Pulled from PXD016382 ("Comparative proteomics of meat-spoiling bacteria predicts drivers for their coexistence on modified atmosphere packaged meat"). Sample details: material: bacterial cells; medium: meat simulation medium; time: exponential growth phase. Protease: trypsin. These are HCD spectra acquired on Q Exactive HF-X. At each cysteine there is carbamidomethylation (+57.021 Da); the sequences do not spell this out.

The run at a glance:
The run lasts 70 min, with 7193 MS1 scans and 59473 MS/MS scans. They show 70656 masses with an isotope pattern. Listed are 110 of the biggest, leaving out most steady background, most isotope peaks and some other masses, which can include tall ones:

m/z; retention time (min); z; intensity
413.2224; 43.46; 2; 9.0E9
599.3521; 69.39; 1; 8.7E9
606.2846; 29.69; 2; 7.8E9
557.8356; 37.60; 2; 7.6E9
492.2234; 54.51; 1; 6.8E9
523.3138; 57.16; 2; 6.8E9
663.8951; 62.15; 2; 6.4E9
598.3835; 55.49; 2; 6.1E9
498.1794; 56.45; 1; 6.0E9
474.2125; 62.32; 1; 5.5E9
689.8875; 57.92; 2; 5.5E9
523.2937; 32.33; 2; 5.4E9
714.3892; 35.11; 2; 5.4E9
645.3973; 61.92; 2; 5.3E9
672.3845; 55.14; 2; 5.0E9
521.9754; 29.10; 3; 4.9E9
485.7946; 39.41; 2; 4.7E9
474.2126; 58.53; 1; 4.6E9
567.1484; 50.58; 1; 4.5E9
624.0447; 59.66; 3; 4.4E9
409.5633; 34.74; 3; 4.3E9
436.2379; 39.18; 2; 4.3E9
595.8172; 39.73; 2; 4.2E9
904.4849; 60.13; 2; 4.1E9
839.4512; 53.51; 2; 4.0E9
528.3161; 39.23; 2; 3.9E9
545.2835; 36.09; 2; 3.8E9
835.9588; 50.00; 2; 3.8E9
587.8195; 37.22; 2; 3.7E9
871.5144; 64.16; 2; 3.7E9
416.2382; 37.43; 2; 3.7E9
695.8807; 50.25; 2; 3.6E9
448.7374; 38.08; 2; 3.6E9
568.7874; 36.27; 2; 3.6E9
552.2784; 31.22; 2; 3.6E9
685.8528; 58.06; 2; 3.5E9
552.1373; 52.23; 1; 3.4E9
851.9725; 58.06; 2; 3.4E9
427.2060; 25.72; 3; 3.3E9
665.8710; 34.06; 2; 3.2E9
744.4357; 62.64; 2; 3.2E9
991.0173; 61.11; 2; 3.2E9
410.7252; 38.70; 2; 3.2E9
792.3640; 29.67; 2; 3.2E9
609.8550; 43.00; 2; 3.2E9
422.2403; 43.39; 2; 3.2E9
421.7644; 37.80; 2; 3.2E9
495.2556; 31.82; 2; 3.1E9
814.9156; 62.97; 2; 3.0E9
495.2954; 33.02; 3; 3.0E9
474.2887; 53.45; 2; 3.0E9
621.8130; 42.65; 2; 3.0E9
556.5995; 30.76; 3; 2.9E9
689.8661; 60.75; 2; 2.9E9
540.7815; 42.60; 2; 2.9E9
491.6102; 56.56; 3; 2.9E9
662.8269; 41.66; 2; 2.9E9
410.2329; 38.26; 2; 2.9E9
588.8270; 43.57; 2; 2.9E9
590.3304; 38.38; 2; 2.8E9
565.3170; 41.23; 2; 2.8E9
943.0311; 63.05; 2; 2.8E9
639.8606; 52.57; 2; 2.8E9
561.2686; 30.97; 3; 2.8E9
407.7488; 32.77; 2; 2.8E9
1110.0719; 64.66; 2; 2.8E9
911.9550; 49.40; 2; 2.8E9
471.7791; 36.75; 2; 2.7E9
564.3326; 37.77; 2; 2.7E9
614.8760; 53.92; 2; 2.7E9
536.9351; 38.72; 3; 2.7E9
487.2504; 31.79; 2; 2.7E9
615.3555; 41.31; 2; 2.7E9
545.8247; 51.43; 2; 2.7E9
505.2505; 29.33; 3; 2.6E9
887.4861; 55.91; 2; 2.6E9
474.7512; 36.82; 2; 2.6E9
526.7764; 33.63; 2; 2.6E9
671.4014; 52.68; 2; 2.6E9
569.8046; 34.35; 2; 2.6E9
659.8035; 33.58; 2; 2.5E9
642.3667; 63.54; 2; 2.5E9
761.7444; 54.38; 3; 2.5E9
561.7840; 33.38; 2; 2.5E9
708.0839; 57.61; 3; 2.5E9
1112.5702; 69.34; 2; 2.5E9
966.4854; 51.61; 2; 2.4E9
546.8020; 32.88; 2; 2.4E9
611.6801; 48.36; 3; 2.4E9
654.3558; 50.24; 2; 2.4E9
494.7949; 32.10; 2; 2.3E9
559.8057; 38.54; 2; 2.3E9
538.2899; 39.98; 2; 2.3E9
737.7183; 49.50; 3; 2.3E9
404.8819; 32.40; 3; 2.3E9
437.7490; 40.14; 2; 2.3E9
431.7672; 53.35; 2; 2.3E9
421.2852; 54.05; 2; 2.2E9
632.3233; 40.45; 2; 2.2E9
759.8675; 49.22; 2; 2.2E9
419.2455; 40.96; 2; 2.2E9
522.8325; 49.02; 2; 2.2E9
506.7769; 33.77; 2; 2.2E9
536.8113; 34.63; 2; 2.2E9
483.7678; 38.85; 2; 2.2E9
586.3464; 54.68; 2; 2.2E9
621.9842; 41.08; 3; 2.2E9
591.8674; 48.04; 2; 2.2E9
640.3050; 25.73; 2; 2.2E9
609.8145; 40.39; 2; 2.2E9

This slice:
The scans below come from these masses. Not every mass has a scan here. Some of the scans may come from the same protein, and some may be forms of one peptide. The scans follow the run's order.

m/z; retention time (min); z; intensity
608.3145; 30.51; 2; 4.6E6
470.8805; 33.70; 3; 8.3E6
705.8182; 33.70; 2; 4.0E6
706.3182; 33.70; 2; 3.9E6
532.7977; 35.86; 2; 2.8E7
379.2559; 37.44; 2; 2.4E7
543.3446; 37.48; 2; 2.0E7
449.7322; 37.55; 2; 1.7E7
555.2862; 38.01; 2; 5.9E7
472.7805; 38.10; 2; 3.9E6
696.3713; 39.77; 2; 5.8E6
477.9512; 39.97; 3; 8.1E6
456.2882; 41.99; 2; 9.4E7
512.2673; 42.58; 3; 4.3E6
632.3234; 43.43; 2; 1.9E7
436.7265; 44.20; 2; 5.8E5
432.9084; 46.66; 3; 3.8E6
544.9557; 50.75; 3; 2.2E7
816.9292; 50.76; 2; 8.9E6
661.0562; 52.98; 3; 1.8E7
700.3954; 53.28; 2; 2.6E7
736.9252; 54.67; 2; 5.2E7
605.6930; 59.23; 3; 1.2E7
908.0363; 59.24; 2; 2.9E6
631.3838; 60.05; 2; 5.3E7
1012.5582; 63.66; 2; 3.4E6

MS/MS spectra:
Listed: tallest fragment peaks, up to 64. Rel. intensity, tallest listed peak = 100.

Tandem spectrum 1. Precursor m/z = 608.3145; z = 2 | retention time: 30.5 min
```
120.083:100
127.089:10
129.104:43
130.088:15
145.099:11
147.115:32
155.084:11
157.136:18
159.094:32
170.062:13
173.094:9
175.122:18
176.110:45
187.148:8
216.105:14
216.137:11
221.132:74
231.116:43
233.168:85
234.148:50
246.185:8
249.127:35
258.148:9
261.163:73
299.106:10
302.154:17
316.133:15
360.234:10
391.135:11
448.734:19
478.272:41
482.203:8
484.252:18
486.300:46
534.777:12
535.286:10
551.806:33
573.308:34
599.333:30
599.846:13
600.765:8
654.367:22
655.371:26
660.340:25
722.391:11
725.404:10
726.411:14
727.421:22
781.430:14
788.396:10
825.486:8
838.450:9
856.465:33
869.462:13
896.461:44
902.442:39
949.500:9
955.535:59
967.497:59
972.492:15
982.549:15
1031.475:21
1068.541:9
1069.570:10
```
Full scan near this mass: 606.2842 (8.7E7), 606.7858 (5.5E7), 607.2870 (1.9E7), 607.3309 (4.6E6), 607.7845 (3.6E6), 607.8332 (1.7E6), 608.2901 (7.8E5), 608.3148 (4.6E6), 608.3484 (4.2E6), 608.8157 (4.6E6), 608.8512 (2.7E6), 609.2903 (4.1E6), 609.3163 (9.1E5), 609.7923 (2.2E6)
Peaks accounted for: {"147.12": "y1 +K", "486.30": "y4 +PLE", "781.43": "y7 +GTH", "896.46": "y8 +N(deam)", "448.73": "y8 2+", "967.50": "y9 +A", "484.25": "y9 2+", "1068.54": "y10 +T", "534.78": "y10 2+", "249.13": "b2 +FT", "129.10": "y1-H2O", "130.09": "y1-NH3", "258.15": "y2-H2O", "231.12": "b2-H2O", "302.15": "b3-H2O", "221.13": "a2", "120.08": "imm. F"}
Match: FTAN(deam)GTHPLEK
P(correct): 99%
Alternatives: none

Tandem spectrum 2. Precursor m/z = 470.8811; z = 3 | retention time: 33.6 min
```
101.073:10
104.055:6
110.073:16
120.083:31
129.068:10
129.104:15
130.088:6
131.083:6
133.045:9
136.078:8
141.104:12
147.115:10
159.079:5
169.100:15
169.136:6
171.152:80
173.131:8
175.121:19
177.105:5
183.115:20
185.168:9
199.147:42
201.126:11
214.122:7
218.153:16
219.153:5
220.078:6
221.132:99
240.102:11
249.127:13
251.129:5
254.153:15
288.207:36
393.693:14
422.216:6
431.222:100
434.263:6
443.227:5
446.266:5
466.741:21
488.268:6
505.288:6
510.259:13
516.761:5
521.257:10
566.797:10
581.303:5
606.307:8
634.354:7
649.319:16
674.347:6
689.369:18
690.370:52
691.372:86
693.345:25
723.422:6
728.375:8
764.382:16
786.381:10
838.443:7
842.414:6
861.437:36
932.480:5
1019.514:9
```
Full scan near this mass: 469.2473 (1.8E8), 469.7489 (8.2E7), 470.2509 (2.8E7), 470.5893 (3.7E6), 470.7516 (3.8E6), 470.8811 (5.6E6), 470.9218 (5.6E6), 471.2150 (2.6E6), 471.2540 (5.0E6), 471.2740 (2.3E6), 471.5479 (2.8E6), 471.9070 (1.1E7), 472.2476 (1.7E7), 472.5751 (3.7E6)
Peaks accounted for: {"175.12": "y1 +R", "521.26": "y4 +TMN", "649.32": "y5 +Q", "786.38": "y6 +H", "393.69": "y6 2+", "443.23": "y7 2+ +V", "516.76": "y8 2+ +F", "133.05": "a1", "220.08": "a2", "101.07": "imm. Q", "104.06": "imm. M", "110.07": "imm. H", "120.08": "imm. F"}
Match: CSMFVHQTMNR
P(correct): 90%
Alternatives: none

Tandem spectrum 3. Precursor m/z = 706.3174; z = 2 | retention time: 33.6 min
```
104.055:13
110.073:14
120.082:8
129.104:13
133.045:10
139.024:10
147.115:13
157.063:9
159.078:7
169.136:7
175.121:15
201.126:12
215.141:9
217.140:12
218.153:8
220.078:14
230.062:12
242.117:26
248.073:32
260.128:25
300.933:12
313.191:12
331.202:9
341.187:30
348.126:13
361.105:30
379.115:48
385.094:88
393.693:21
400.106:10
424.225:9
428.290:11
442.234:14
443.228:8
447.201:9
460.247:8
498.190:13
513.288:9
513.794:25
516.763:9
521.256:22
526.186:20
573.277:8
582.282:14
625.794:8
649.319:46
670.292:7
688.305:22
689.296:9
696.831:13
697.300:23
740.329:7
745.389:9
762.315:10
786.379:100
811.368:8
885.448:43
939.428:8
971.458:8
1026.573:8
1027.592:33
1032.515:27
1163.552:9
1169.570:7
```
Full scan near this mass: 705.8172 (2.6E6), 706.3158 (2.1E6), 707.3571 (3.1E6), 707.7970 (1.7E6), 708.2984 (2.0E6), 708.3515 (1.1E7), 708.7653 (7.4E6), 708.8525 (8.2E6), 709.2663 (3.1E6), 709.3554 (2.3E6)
Peaks accounted for: {"175.12": "y1 +R", "521.26": "y4 +TMN", "649.32": "y5 +Q", "786.38": "y6 +H", "393.69": "y6 2+", "885.45": "y7 +V", "443.23": "y7 2+", "1032.52": "y8 +F", "516.76": "y8 2+", "1163.55": "y9 +M", "582.28": "y9 2+", "625.79": "y10 2+ +S", "248.07": "b2 +CS", "379.12": "b3 +M", "526.19": "b4 +F", "762.32": "b6 +VH", "573.28": "y9-H2O 2+", "230.06": "b2-H2O", "361.11": "b3-H2O", "133.05": "a1", "220.08": "a2", "498.19": "a4", "697.30": "precursor-NH3 2+", "104.06": "imm. M", "110.07": "imm. H", "120.08": "imm. F"}
Match: CSMFVHQTMNR with an M+1 precursor
P(correct): 99%
Alternatives: none

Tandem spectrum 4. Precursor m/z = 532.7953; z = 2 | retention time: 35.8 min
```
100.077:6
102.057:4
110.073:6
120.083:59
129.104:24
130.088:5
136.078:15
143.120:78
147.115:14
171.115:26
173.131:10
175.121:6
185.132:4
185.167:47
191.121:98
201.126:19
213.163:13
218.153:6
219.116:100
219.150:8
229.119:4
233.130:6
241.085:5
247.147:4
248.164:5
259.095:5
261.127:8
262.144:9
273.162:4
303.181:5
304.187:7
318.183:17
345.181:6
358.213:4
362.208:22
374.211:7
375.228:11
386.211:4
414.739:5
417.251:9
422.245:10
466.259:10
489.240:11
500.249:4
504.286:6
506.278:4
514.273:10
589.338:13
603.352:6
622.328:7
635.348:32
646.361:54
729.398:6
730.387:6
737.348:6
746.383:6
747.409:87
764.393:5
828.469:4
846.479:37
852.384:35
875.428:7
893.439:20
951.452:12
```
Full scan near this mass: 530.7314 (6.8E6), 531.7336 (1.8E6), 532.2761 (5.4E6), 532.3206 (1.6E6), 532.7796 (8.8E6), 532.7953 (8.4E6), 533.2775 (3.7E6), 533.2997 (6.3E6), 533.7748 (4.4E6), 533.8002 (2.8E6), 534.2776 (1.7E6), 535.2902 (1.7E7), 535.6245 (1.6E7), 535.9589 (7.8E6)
Peaks accounted for: {"147.12": "y1 +K", "248.16": "y2 +T", "362.21": "y3 +N", "589.34": "y6 +GGI", "646.36": "y7 +G", "747.41": "y8 +T", "374.21": "y8 2+", "846.48": "y9 +V", "219.12": "b2 +AF", "318.18": "b3 +V", "129.10": "y1-H2O", "130.09": "y1-NH3", "345.18": "y3-NH3", "729.40": "y8-H2O", "730.39": "y8-NH3", "828.47": "y9-H2O", "414.74": "y9-H2O 2+", "191.12": "a2", "173.13": "internal VT-CO", "201.13": "internal VT", "219.15": "internal FV-CO", "247.15": "internal FV", "386.21": "internal GINT", "120.08": "imm. F"}
Match: AFVTGGGINTK
P(correct): 90%
Alternatives: none
Probably mixed in: AVEEPYLDK [z=2] - b2 171.12, y2 262.14, y3 375.23, y5 635.35, y6 764.39, y7 893.44

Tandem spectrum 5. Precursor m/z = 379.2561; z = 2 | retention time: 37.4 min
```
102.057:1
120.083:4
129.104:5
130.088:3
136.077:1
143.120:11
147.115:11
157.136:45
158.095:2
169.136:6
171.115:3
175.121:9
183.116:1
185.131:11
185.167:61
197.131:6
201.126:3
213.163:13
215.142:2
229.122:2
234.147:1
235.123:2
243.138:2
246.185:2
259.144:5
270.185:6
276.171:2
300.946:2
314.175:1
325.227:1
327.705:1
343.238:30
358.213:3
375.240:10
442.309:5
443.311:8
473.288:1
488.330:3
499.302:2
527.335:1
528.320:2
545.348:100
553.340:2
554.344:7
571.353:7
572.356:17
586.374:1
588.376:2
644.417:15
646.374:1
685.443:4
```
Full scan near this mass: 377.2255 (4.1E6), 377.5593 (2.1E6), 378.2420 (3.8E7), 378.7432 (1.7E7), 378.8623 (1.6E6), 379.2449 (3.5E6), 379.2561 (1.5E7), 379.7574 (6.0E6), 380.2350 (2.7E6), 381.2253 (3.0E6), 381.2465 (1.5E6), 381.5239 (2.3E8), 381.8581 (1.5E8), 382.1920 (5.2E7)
Peaks accounted for: {"175.12": "y1 +R", "276.17": "y2 +T", "375.24": "y3 +V", "488.33": "y4 +I", "545.35": "y5 +G", "644.42": "y6 +V", "213.16": "b2 +LV", "270.19": "b3 +G", "158.10": "y1-NH3", "259.14": "y2-NH3", "358.21": "y3-NH3", "527.34": "y5-H2O", "528.32": "y5-NH3", "185.17": "a2", "143.12": "internal GI-CO", "171.12": "internal GI", "183.12": "internal VT-H2O", "201.13": "internal VT"}
Match: LVGIVTR
P(correct): 95%
Alternatives: none
Probably mixed in: ALEVPVK [z=2] - y1 147.12, b2 185.13, y2 246.19, b3 314.18, y3 343.24, y4 442.31, y5 571.35

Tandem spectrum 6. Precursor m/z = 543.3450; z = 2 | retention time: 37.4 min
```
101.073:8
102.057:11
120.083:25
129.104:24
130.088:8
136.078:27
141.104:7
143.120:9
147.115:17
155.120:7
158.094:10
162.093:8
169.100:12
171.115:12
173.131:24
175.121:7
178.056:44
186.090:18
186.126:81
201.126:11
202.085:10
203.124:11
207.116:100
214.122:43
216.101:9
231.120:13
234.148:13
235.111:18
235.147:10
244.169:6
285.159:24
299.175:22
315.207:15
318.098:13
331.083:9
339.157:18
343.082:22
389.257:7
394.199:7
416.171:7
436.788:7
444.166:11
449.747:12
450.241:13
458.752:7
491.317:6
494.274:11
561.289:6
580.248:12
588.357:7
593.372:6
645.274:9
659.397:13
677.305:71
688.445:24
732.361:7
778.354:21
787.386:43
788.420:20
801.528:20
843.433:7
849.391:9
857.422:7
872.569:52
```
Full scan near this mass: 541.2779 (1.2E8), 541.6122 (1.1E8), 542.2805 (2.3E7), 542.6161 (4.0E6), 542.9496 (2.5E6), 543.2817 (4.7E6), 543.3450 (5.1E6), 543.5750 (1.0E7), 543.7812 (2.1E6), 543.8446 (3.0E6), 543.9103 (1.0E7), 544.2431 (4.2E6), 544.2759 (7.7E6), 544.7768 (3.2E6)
Peaks accounted for: {"147.12": "y1 +K", "389.26": "y3 +NK", "688.45": "y6 +SVL", "801.53": "y7 +L", "872.57": "y8 +A", "436.79": "y8 2+", "214.12": "b2 +NV", "285.16": "b3 +A", "129.10": "y1-H2O", "130.09": "y1-NH3", "186.13": "a2"}
Match: NVALSVLNKK
P(correct): 99%
Alternatives: none

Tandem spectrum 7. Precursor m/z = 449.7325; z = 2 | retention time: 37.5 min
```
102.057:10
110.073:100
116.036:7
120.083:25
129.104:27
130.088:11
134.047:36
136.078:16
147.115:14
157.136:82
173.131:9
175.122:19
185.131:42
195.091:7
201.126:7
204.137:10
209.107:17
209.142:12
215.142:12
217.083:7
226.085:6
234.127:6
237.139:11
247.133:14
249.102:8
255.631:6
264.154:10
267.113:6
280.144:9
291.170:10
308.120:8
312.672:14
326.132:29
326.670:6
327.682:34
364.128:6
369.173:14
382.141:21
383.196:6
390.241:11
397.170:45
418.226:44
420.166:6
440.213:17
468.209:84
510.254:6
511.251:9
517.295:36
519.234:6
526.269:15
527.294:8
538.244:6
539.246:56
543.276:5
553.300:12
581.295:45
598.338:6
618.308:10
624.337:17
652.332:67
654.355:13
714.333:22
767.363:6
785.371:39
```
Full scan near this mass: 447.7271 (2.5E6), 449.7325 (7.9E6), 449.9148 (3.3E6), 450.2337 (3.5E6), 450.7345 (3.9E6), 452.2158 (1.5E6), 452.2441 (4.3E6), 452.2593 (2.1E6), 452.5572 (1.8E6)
Peaks accounted for: {"134.05": "y1 +D", "247.13": "y2 +L", "526.27": "y5 +HAA", "714.33": "y7 +GM", "785.37": "y8 +A", "185.13": "b2 +IA", "510.25": "b5 +GMH", "255.63": "b5 2+", "581.30": "b6 +A", "652.33": "b7 +A", "326.67": "b7 2+", "116.04": "y1-H2O", "767.36": "y8-H2O", "157.14": "a2", "553.30": "a6", "624.34": "a7", "280.14": "internal HAA", "326.13": "internal GMH", "397.17": "internal AGMH", "110.07": "imm. H"}
Match: IAGMHAALD
P(correct): 99%
Alternatives: none

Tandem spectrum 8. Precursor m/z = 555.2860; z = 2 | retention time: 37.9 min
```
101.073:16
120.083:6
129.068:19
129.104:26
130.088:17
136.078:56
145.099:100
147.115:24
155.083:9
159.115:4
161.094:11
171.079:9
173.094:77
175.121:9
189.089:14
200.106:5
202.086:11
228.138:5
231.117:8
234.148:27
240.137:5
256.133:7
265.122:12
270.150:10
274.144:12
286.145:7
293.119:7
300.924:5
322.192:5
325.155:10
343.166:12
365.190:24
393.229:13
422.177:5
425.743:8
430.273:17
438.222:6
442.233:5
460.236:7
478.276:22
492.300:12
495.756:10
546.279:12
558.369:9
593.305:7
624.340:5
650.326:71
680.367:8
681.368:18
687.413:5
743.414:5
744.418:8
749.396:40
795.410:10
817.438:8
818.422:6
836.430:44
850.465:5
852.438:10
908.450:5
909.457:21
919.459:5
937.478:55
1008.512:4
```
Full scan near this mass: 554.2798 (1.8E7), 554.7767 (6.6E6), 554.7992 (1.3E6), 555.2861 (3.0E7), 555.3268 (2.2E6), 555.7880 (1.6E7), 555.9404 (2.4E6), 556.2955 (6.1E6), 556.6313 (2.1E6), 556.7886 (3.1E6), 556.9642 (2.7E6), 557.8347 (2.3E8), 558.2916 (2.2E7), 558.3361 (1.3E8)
Peaks accounted for: {"147.12": "y1 +K", "234.15": "y2 +S", "365.19": "y3 +M", "478.28": "y4 +I", "593.31": "y5 +D", "650.33": "y6 +G", "749.40": "y7 +V", "836.43": "y8 +S", "937.48": "y9 +T", "1008.51": "y10 +A", "173.09": "b2 +TA", "274.14": "b3 +T", "129.10": "y1-H2O", "130.09": "y1-NH3", "818.42": "y8-H2O", "460.24": "y9-H2O 2+", "495.76": "y10-H2O 2+", "155.08": "b2-H2O", "256.13": "b3-H2O", "343.17": "b4-H2O", "442.23": "b5-H2O", "145.10": "a2", "546.28": "precursor-H2O 2+", "161.09": "internal TS-CO", "171.08": "internal TS-H2O", "189.09": "internal TS", "286.15": "internal GDI"}
Match: TATSVGDIMSK
P(correct): 99%
Alternatives: none
Probably mixed in: AGAGGNGMVAFR [z=2] - b2 129.07, y1 175.12, b3 200.11, y2 322.19, y3 393.23, y4 492.30, y6 680.37, y9 908.45

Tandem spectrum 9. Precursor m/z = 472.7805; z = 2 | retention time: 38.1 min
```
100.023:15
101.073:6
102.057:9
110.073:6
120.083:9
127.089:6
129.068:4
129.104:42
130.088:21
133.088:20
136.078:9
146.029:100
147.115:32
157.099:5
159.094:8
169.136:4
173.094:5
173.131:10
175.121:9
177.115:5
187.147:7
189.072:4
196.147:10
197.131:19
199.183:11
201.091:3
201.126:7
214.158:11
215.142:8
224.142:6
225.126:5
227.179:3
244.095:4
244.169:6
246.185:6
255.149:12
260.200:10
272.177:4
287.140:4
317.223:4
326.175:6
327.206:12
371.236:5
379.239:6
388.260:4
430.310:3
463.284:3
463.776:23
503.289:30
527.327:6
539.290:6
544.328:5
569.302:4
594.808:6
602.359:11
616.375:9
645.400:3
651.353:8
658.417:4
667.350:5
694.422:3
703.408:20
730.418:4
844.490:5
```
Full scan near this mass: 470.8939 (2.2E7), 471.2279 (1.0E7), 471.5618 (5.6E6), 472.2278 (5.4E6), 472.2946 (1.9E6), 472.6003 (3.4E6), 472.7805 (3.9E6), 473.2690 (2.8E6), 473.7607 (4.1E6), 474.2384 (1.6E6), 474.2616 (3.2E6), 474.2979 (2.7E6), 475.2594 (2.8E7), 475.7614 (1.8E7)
Peaks accounted for: {"147.12": "y1 +K", "260.20": "y2 +L", "388.26": "y3 +Q", "503.29": "y4 +D", "602.36": "y5 +V", "703.41": "y6 +T", "129.10": "y1-H2O", "130.09": "y1-NH3", "371.24": "y3-NH3", "224.14": "b2-H2O", "225.13": "b2-NH3", "326.18": "b3-NH3", "539.29": "b5-H2O", "667.35": "b6-H2O", "101.07": "a1", "214.16": "a2", "463.78": "precursor-H2O 2+"}
Match: QLTVDQLK
P(correct): 99%
Alternatives: none

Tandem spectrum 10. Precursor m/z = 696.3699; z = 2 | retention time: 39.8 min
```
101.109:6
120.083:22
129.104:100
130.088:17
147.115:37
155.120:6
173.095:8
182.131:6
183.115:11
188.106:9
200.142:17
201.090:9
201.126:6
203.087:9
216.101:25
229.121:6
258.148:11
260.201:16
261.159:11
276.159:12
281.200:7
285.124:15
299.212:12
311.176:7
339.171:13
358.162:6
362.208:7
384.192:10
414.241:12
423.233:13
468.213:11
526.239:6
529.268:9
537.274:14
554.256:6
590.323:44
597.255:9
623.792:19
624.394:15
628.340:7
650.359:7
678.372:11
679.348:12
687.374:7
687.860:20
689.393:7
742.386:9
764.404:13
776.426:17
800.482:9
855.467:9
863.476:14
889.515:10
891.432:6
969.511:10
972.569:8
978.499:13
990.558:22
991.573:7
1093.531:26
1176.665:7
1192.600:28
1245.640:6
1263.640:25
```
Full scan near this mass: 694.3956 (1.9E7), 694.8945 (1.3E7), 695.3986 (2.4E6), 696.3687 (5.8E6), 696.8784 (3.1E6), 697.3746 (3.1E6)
Peaks accounted for: {"147.12": "y1 +K", "276.16": "y2 +E", "537.27": "y4 +NF", "650.36": "y5 +L", "764.40": "y6 +N", "863.48": "y7 +V", "978.50": "y8 +D", "1093.53": "y9 +D", "1192.60": "y10 +V", "1263.64": "y11 +A", "200.14": "b2 +KA", "299.21": "b3 +V", "414.24": "b4 +D", "529.27": "b5 +D", "628.34": "b6 +V", "742.39": "b7 +N", "855.47": "b8 +L", "969.51": "b9 +N", "129.10": "y1-H2O", "130.09": "y1-NH3", "258.15": "y2-H2O", "423.23": "y7-H2O 2+", "182.13": "b2-H2O", "183.12": "b2-NH3", "281.20": "b3-H2O", "101.11": "a1", "687.86": "precursor-NH3 2+", "120.08": "imm. F"}
Match: KAVDDVNLNFEK
P(correct): 99%
Alternatives: none
Probably mixed in: NTSVTLSVPGSTTK [z=2] - b2 216.10, y6 590.32, y7 689.39, y8 776.43, y9 889.52, y10 990.56, y12 1176.67

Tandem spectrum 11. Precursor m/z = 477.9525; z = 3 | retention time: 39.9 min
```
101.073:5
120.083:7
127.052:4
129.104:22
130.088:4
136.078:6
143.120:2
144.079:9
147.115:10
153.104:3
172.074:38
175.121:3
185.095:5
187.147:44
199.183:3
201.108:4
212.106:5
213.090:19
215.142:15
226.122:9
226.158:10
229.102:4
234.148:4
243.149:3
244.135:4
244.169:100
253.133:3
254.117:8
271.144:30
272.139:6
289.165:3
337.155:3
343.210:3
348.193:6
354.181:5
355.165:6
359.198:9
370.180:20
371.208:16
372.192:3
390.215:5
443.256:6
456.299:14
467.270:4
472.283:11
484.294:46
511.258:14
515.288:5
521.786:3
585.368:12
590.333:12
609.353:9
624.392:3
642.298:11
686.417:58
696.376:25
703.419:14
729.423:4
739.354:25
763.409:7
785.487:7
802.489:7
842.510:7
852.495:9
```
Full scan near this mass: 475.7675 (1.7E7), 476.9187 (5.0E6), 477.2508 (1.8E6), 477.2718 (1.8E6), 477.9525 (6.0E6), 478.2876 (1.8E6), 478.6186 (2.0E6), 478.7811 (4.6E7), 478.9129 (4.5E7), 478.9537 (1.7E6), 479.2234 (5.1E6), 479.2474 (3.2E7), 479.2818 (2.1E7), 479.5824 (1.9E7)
Peaks accounted for: {"175.12": "y1 +R", "289.17": "y3 +GG", "390.22": "y4 +T", "590.33": "y6 +LS", "703.42": "y7 +I", "802.49": "y8 +V", "609.35": "y12 2+", "215.14": "b2 +TL", "729.42": "b7", "842.51": "b8 +I", "272.14": "y3-NH3", "343.21": "y7-H2O 2+", "187.15": "a2"}
Match: TLTADKVILSTGGR
P(correct): 99%
Alternatives: none
Probably mixed in: NGVTLIDPK [z=2] - y1 147.12, b2 172.07, y2 244.17, b3 271.14, y3 359.20, b4 372.19, y4 472.28, y5 585.37, y6 686.42, y7 785.49

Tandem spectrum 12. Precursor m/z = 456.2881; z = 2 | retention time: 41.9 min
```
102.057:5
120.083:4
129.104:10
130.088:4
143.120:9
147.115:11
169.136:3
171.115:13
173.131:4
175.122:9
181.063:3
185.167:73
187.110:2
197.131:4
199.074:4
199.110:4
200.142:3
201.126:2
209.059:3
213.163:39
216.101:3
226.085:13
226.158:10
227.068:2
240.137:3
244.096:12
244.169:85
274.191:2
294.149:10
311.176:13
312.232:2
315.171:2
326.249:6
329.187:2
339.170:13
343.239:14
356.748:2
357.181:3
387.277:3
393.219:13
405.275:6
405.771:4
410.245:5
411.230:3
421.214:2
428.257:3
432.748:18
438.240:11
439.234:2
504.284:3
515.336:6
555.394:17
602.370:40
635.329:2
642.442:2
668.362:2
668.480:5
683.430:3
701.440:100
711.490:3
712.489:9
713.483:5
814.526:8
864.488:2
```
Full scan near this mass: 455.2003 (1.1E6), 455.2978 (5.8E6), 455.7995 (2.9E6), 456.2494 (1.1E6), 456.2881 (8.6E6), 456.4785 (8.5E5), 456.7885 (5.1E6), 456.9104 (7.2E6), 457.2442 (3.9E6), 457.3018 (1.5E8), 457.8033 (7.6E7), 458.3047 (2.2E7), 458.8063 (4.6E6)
Peaks accounted for: {"147.12": "y1 +K", "244.17": "y2 +P", "343.24": "y3 +V", "555.39": "y5 +VL", "668.48": "y6 +I", "244.10": "b2 +EN", "357.18": "b3 +I", "129.10": "y1-H2O", "130.09": "y1-NH3", "226.16": "y2-H2O", "226.09": "b2-H2O", "227.07": "b2-NH3", "339.17": "b3-H2O", "438.24": "b4-H2O", "102.06": "a1", "216.10": "a2", "329.19": "a3", "312.23": "internal VLV", "326.25": "internal IVL"}
Match: ENIVLVPK
P(correct): 99%
Alternatives: none

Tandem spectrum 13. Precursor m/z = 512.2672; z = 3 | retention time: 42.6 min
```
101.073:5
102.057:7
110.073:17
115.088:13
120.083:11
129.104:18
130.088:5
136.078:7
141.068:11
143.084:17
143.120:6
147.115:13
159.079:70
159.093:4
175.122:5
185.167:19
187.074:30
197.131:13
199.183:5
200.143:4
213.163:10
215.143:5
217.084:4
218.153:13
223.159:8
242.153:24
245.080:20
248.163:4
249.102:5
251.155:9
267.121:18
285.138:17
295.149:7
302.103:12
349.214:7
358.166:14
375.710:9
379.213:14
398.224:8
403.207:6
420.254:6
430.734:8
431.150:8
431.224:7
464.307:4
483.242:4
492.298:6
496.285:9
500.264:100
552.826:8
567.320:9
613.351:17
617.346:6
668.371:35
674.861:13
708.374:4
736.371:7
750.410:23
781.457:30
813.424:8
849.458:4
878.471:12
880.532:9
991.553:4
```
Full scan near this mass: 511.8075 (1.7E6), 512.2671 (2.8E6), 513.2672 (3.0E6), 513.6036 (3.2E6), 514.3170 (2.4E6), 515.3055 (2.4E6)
Peaks accounted for: {"175.12": "y1 +R", "403.21": "y4 +GNG", "500.26": "y5 +P", "613.35": "y6 +I", "750.41": "y7 +H", "375.71": "y7 2+", "878.47": "y8 +Q", "991.55": "y9 +I", "496.29": "y9 2+", "552.83": "y10 2+ +I", "617.35": "y11 2+ +E", "674.86": "y12 2+ +D", "187.07": "b2 +DA", "302.10": "b3 +D", "431.15": "b4 +E", "483.24": "y5-NH3", "431.22": "y8-NH3 2+", "159.08": "a2", "217.08": "internal DE-CO", "223.16": "internal HI-CO", "242.15": "internal IQ", "245.08": "internal DE", "251.16": "internal HI", "358.17": "internal DEI", "379.21": "internal IQH", "492.30": "internal IIQH", "101.07": "imm. Q", "102.06": "imm. E", "110.07": "imm. H"}
Match: DADEIIQHIPGNGR
P(correct): 99%
Alternatives: none

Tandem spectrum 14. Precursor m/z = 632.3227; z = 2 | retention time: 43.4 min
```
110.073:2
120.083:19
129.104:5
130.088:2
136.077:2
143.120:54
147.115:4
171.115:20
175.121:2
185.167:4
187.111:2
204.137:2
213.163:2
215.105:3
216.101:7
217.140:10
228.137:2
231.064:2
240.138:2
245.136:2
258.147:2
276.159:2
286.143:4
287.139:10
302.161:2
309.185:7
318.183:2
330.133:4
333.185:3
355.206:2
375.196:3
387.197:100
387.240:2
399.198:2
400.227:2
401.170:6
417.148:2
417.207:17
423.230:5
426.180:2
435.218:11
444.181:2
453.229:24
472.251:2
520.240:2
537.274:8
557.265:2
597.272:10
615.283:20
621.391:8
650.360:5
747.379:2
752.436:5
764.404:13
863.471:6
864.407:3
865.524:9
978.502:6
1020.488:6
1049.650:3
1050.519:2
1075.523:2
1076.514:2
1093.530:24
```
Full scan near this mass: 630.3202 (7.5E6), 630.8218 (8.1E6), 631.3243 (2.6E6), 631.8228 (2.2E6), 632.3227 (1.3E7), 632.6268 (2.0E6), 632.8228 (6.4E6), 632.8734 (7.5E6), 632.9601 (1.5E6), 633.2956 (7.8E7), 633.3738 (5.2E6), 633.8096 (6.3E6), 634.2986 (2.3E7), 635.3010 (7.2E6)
Compared with scan 10, this peptide measures about 128.09 Da lighter. Recurring here: that scan's y1, y2, y4, y5, y6, y7, y8 and y9. Shifted by that mass: that scan's b3 to 171.12 (b2 here), b4 to 286.14 (b3 here), b5 to 401.17 (b4 here).
Peaks accounted for: {"147.12": "y1 +K", "276.16": "y2 +E", "423.23": "y3 +F", "537.27": "y4 +N", "650.36": "y5 +L", "764.40": "y6 +N", "863.47": "y7 +V", "978.50": "y8 +D", "1093.53": "y9 +D", "171.12": "b2 +AV", "286.14": "b3 +D", "401.17": "b4 +D", "129.10": "y1-H2O", "130.09": "y1-NH3", "747.38": "y6-NH3", "1075.52": "y9-H2O", "1076.51": "y9-NH3", "143.12": "a2", "258.15": "a3", "330.13": "internal VDD", "444.18": "internal DDVN", "120.08": "imm. F"}
Match: AVDDVNLNFEK
P(correct): 99%
Alternatives: none
Probably mixed in: TNAILMPHVIR [z=2] - y1 175.12, b2 216.10, b3 287.14, b4 400.23, y5 621.39, y6 752.44, y7 865.52, y9 1049.65

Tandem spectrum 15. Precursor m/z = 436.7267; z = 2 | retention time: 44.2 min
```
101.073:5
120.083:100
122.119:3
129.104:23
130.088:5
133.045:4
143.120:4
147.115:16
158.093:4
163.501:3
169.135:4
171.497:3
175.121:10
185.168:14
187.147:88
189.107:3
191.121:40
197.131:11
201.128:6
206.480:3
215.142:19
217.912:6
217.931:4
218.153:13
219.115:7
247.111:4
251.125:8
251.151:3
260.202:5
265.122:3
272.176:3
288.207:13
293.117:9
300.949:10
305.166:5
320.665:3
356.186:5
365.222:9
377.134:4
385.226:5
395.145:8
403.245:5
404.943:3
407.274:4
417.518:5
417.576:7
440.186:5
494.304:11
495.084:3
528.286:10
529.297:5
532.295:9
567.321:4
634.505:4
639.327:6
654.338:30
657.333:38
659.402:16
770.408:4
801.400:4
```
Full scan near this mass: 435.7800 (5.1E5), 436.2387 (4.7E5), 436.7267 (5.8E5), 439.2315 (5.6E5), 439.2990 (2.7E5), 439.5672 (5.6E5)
Peaks accounted for: {"147.12": "y1 +K", "260.20": "y2 +L", "407.27": "y3 +F", "494.30": "y4 +S", "654.34": "y5 +C", "801.40": "y6 +F", "219.12": "b2 +AF", "129.10": "y1-H2O", "130.09": "y1-NH3", "191.12": "a2", "377.13": "internal FCS-H2O", "395.15": "internal FCS", "120.08": "imm. F", "133.05": "imm. C(cam)"}
Match: AFCSFLK
P(correct): 90%
Alternatives: none

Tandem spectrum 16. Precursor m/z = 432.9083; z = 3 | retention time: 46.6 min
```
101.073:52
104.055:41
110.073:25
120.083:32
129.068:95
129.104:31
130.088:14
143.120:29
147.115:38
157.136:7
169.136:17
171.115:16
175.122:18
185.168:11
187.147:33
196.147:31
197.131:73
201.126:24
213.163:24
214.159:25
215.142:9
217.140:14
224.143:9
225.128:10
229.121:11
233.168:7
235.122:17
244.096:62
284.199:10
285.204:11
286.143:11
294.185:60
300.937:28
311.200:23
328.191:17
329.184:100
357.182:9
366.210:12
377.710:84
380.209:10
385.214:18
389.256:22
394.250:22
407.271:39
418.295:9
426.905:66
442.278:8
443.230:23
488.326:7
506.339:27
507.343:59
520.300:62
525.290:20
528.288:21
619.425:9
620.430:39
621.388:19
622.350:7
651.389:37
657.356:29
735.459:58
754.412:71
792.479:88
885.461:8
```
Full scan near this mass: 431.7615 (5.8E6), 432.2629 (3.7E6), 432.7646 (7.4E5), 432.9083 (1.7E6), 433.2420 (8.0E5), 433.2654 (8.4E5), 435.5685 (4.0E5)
Peaks accounted for: {"175.12": "y1 +R", "389.26": "y3 +TI", "520.30": "y4 +M", "657.36": "y5 +H", "329.18": "y5 2+", "754.41": "y6 +P", "377.71": "y6 2+", "885.46": "y7 +M", "443.23": "y7 2+", "528.29": "y9 2+ +GL", "224.14": "b2-H2O", "225.13": "b2-NH3", "394.25": "b4-H2O", "525.29": "b5-H2O", "622.35": "b6-H2O", "380.21": "b7-H2O 2+", "101.07": "a1", "214.16": "a2", "426.91": "precursor-H2O 3+", "284.20": "internal IGL", "104.06": "imm. M", "110.07": "imm. H"}
Match: QIGLMPHMTIR
P(correct): 99%
Alternatives: none

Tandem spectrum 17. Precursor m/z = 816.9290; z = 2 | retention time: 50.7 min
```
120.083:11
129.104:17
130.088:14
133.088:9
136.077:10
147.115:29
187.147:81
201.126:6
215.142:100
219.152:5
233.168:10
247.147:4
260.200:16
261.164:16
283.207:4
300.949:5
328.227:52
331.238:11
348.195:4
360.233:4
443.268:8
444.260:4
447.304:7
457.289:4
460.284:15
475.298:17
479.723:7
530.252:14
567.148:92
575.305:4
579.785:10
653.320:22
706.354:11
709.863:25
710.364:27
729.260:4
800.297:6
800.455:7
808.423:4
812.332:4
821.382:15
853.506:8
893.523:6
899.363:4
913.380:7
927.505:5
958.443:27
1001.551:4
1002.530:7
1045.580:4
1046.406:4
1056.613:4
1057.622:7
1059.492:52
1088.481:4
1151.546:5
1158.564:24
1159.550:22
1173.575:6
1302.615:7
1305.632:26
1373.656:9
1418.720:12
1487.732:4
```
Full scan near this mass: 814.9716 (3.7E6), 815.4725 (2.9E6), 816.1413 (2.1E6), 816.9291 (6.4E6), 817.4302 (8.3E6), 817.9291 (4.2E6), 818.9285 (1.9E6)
Peaks accounted for: {"147.12": "y1 +K", "260.20": "y2 +L", "331.24": "y3 +A", "460.28": "y4 +E", "706.35": "y6 +MD", "821.38": "y7 +D", "958.44": "y8 +H", "479.72": "y8 2+", "1059.49": "y9 +T", "530.25": "y9 2+", "1158.56": "y10 +V", "579.79": "y10 2+", "1305.63": "y11 +F", "653.32": "y11 2+", "1418.72": "y12 +I", "709.86": "y12 2+", "215.14": "b2 +TI", "328.23": "b3 +I", "475.30": "b4 +F", "927.51": "b8", "1173.58": "b10 +MD", "1302.62": "b11 +E", "1373.66": "b12 +A", "129.10": "y1-H2O", "130.09": "y1-NH3", "457.29": "b4-H2O", "187.15": "a2", "447.30": "a4", "808.42": "precursor-NH3 2+", "201.13": "internal VT", "219.15": "internal FV-CO", "233.17": "internal IF-CO", "247.15": "internal FV", "261.16": "internal IF", "348.20": "internal FVT", "360.23": "internal IFV", "120.08": "imm. F", "710.36": "y12 2+ isotope"}
Match: TIIFVTHDMDEALK
P(correct): 99%
Alternatives: none

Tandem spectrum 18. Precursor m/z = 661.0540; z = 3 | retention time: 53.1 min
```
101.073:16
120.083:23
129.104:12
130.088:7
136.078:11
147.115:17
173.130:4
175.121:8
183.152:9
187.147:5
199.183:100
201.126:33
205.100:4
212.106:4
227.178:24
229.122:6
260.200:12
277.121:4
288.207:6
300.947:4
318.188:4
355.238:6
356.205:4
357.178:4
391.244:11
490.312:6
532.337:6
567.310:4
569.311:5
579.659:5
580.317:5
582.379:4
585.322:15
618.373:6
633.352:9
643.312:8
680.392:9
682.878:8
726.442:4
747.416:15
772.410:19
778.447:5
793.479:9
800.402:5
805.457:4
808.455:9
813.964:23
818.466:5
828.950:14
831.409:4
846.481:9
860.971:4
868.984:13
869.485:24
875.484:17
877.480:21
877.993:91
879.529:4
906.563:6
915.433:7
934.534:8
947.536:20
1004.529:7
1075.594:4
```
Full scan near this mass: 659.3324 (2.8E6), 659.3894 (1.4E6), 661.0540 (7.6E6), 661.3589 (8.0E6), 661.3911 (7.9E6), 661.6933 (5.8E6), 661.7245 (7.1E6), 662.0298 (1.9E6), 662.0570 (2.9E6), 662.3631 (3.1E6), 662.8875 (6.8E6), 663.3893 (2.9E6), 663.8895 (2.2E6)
Peaks accounted for: {"147.12": "y1 +K", "260.20": "y2 +L", "391.24": "y3 +M", "490.31": "y4 +V", "618.37": "y5 +Q", "747.42": "y6 +E", "846.48": "y7 +V", "947.54": "y8 +T", "1075.59": "y9 +Q", "778.45": "y13 2+", "813.96": "y14 2+ +A", "877.99": "y15 2+ +Q", "934.53": "y16 2+ +I", "227.18": "b2 +LI", "355.24": "b3 +Q", "582.38": "b5 +AR", "793.48": "b7 +PN", "906.56": "b8 +I", "129.10": "y1-H2O", "130.09": "y1-NH3", "805.46": "y14-NH3 2+", "868.98": "y15-H2O 2+", "869.49": "y15-NH3 2+", "199.18": "a2", "173.13": "internal TV-CO", "201.13": "internal TV", "212.11": "internal PN", "229.12": "internal VE", "357.18": "internal VEQ", "101.07": "imm. Q"}
Match: LIQARPNIQTVEQVMLK
P(correct): 99%
Alternatives: none
Probably mixed in: LGFEGGQTPLFR [z=2] - y1 175.12, b3 318.19, y7 818.47, y8 875.48, y9 1004.53

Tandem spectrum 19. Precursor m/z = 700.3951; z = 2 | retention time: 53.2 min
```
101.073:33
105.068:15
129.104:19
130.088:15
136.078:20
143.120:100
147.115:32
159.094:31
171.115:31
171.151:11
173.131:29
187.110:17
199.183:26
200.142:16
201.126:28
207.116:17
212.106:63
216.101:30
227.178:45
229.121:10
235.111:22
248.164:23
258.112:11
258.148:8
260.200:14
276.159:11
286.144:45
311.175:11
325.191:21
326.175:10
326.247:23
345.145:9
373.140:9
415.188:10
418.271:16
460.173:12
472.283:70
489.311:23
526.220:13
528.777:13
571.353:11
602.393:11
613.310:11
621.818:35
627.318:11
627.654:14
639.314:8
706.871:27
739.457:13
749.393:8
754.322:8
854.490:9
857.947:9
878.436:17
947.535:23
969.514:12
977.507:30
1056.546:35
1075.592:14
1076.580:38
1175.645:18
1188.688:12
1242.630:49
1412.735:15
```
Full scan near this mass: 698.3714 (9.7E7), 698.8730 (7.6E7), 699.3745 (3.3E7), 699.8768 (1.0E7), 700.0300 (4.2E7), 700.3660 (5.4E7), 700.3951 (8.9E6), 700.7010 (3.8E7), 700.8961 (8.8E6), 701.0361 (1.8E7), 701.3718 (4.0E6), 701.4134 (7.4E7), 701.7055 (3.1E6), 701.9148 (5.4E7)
Against scan 18, the neutral mass is about 581.36 Da lighter. Shared peaks include scan 18's y1, y2, y8 and y9. Moved by the same mass: scan 18's b8 to 325.19 (b3 here).
Peaks accounted for: {"147.12": "y1 +K", "260.20": "y2 +L", "947.54": "y8", "1075.59": "y9 +Q", "1188.69": "y10 +I", "212.11": "b2 +PN", "325.19": "b3 +I", "129.10": "y1-H2O", "130.09": "y1-NH3", "101.07": "imm. Q"}
Match: PNIQTVEQVMLK
P(correct): 75%
Alternatives: none

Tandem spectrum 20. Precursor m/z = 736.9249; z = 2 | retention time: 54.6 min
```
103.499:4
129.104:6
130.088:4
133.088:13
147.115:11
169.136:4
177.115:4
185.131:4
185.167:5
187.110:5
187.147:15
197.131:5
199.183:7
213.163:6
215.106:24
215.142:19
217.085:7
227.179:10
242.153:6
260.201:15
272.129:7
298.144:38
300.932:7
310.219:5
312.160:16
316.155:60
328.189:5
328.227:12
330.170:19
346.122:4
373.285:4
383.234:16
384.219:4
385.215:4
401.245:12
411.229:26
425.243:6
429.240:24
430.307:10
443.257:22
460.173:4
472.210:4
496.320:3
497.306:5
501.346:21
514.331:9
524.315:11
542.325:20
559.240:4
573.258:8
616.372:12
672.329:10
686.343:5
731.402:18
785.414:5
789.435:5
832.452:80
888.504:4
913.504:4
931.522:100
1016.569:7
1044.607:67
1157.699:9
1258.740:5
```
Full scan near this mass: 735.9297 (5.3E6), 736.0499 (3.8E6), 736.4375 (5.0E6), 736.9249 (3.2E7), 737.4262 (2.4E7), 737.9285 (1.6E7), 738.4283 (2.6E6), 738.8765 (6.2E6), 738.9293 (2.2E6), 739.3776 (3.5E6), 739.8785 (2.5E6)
Peaks accounted for: {"147.12": "y1 +K", "260.20": "y2 +L", "373.29": "y3 +I", "430.31": "y4 +G", "501.35": "y5 +A", "616.37": "y6 +D", "731.40": "y7 +D", "832.45": "y8 +T", "931.52": "y9 +V", "1044.61": "y10 +L", "1157.70": "y11 +L", "1258.74": "y12 +T", "215.11": "b2 +VD", "316.16": "b3 +T", "429.24": "b4 +L", "542.33": "b5 +L", "129.10": "y1-H2O", "130.09": "y1-NH3", "913.50": "y9-H2O", "298.14": "b3-H2O", "411.23": "b4-H2O", "524.32": "b5-H2O", "187.11": "a2", "401.25": "a4", "514.33": "a5", "185.17": "internal LV-CO", "187.15": "internal TL-CO", "197.13": "internal TL-H2O", "199.18": "internal LL-CO", "213.16": "internal LV", "215.14": "internal TL", "217.09": "internal DT", "227.18": "internal LL", "242.15": "internal AGI", "310.22": "internal TLL-H2O", "312.16": "internal DTL-H2O", "328.23": "internal TLL", "330.17": "internal DTL", "443.26": "internal DTLL"}
Match: VDTLLVTDDAGILK
P(correct): 99%
Alternatives: none

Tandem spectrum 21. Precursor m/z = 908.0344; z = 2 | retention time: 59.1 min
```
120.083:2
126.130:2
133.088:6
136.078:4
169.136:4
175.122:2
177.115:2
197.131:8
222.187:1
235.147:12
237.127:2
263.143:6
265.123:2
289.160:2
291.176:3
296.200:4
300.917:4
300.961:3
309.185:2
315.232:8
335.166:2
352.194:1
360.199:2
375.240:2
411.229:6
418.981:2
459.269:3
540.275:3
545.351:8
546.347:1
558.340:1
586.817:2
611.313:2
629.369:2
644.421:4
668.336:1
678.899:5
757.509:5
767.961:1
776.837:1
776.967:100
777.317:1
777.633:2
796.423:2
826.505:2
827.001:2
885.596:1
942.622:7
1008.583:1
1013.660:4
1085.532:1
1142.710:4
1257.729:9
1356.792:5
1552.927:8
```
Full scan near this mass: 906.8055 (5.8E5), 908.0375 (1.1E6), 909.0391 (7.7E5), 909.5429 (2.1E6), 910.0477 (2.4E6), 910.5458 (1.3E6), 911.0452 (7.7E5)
Relative to scan 5, this peptide measures about 1057.56 Da heavier. Recurring here: that scan's y1, y3, y5 and y6.
Peaks accounted for: {"175.12": "y1 +R", "375.24": "y3 +VT", "545.35": "y5 +GI", "644.42": "y6 +V", "757.51": "y7 +L", "885.60": "y8 +K", "942.62": "y9 +G", "1013.66": "y10 +A", "1142.71": "y11 +E", "1257.73": "y12 +D", "629.37": "y12 2+", "1356.79": "y13 +V", "678.90": "y13 2+", "1552.93": "y15 +PV", "776.97": "y15 2+", "826.51": "y16 2+ +V", "263.14": "b2 +YV", "360.20": "b3 +P", "459.27": "b4 +V", "558.34": "b5 +V", "767.96": "y15-H2O 2+", "235.15": "a2", "169.14": "internal VP-CO", "197.13": "internal VP", "296.20": "internal VPV", "411.23": "internal PVVD", "540.28": "internal PVVDE", "611.31": "internal PVVDEA", "136.08": "imm. Y", "827.00": "y16 2+ isotope"}
Match: YVPVVDEAGKLVGIVTR
P(correct): 99%
Alternatives: none

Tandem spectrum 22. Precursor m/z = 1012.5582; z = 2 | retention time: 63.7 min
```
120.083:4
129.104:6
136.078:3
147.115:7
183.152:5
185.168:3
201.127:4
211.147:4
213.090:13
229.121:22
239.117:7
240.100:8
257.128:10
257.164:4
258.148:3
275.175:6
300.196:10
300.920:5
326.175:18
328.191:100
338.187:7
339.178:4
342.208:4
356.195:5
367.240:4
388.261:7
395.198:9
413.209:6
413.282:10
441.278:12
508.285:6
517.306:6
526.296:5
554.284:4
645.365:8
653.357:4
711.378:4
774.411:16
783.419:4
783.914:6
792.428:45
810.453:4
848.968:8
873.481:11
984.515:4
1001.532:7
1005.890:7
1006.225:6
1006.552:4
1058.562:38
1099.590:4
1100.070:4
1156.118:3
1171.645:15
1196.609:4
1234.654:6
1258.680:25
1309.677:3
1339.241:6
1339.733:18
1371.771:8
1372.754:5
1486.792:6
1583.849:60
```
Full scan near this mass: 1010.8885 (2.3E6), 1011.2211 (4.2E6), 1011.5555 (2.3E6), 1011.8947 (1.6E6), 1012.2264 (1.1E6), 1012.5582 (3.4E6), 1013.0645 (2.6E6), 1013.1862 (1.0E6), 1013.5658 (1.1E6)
Peaks accounted for: {"147.12": "y1 +K", "275.18": "y2 +Q", "388.26": "y3 +L", "517.31": "y4 +E", "645.37": "y5 +Q", "774.41": "y6 +E", "873.48": "y7 +V", "1001.53": "y8 +Q", "1058.56": "y9 +G", "1171.65": "y10 +I", "1258.68": "y11 +S", "1371.77": "y12 +L", "1486.79": "y13 +D", "1583.85": "y14 +P", "792.43": "y14 2+", "848.97": "y15 2+ +L", "229.12": "b2 +LD", "328.19": "b3 +V", "441.28": "b4 +L", "653.36": "b6 +PD", "129.10": "y1-H2O", "257.16": "y2-H2O", "258.15": "y2-NH3", "984.52": "y8-NH3", "783.42": "y14-H2O 2+", "783.91": "y14-NH3 2+", "201.13": "a2", "300.20": "a3", "413.28": "a4", "183.15": "internal LP-CO", "211.15": "internal LP", "213.09": "internal PD", "326.18": "internal LPD", "413.21": "internal PDLS", "526.30": "internal PDLSI"}
Match: LDVLPDLSIGQVEQELQK
P(correct): 45%
Alternatives: LDVLPDLSLGQVEQELQK (45%)
The I/L forms fit the peaks equally well.

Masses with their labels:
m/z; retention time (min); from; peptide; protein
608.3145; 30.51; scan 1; FTAN(deam)GTHPLEK; Aminoacetone oxidase family FAD-binding enzyme (A0A7Z8D1X7)
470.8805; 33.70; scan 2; CSMFVHQTMNR; Aminoacetone oxidase family FAD-binding enzyme (A0A7Z8D1X7)
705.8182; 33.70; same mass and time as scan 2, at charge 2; CSMFVHQTMNR; Aminoacetone oxidase family FAD-binding enzyme (A0A7Z8D1X7)
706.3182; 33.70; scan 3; CSMFVHQTMNR with an M+1 precursor; Aminoacetone oxidase family FAD-binding enzyme (A0A7Z8D1X7)
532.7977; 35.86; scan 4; AFVTGGGINTK; Aminoacetone oxidase family FAD-binding enzyme (A0A7Z8D1X7)
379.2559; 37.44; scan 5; LVGIVTR; Quaternary amine transport ATP-binding protein (A0AAW8RDE6)
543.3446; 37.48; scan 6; NVALSVLNKK; Aminoacetone oxidase family FAD-binding enzyme (A0A7Z8D1X7)
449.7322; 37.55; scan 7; IAGMHAALD; Aminoacetone oxidase family FAD-binding enzyme (A0A7Z8D1X7)
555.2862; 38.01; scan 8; TATSVGDIMSK; Quaternary amine transport ATP-binding protein (A0AAW8RDE6)
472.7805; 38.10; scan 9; QLTVDQLK; Aminoacetone oxidase family FAD-binding enzyme (A0A7Z8D1X7)
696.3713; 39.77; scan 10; KAVDDVNLNFEK; Quaternary amine transport ATP-binding protein (A0AAW8RDE6)
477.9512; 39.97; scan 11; TLTADKVILSTGGR; Aminoacetone oxidase family FAD-binding enzyme (A0A7Z8D1X7)
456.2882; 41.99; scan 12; ENIVLVPK; Quaternary amine transport ATP-binding protein (A0AAW8RDE6)
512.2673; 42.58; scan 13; DADEIIQHIPGNGR; Aminoacetone oxidase family FAD-binding enzyme (A0A7Z8D1X7)
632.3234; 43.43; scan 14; AVDDVNLNFEK; Quaternary amine transport ATP-binding protein (A0AAW8RDE6)
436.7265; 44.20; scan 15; AFCSFLK; Aminoacetone oxidase family FAD-binding enzyme (A0A7Z8D1X7)
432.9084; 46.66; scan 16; QIGLMPHMTIR; Quaternary amine transport ATP-binding protein (A0AAW8RDE6)
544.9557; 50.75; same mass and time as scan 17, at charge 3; TIIFVTHDMDEALK; Quaternary amine transport ATP-binding protein (A0AAW8RDE6)
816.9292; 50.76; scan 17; TIIFVTHDMDEALK; Quaternary amine transport ATP-binding protein (A0AAW8RDE6)
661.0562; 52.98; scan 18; LIQARPNIQTVEQVMLK; Quaternary amine transport ATP-binding protein (A0AAW8RDE6)
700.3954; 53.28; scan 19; PNIQTVEQVMLK (uncertain); Quaternary amine transport ATP-binding protein (A0AAW8RDE6), if the peptide is right
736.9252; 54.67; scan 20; VDTLLVTDDAGILK; Quaternary amine transport ATP-binding protein (A0AAW8RDE6)
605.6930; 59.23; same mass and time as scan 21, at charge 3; YVPVVDEAGKLVGIVTR; Quaternary amine transport ATP-binding protein (A0AAW8RDE6)
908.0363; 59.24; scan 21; YVPVVDEAGKLVGIVTR; Quaternary amine transport ATP-binding protein (A0AAW8RDE6)
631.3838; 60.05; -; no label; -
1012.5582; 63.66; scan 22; LDVLPDLSIGQVEQELQK (I or L uncertain); Aminoacetone oxidase family FAD-binding enzyme (A0A7Z8D1X7)

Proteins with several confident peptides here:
- Scans 1, 2, 3, 4, 6, 7, 9, 11, 13, 15 and 22: 10 peptides of Aminoacetone oxidase family FAD-binding enzyme (CKN69_01425, A0A7Z8D1X7). These scans cover residues 57-70, 154-167, 218-227, 253-263, 273-290, 330-344, 348-369 and 411-419 of its 419 residues.
- Scans 5, 8, 10, 12, 14, 16, 17, 18, 20 and 21: 10 peptides of Quaternary amine transport ATP-binding protein (MX635_04485, A0AAW8RDE6). These scans cover residues 16-27, 84-102, 188-201, 241-257, 280-293, 307-317 and 342-358 of its 393 residues. Scan 19 may belong here too.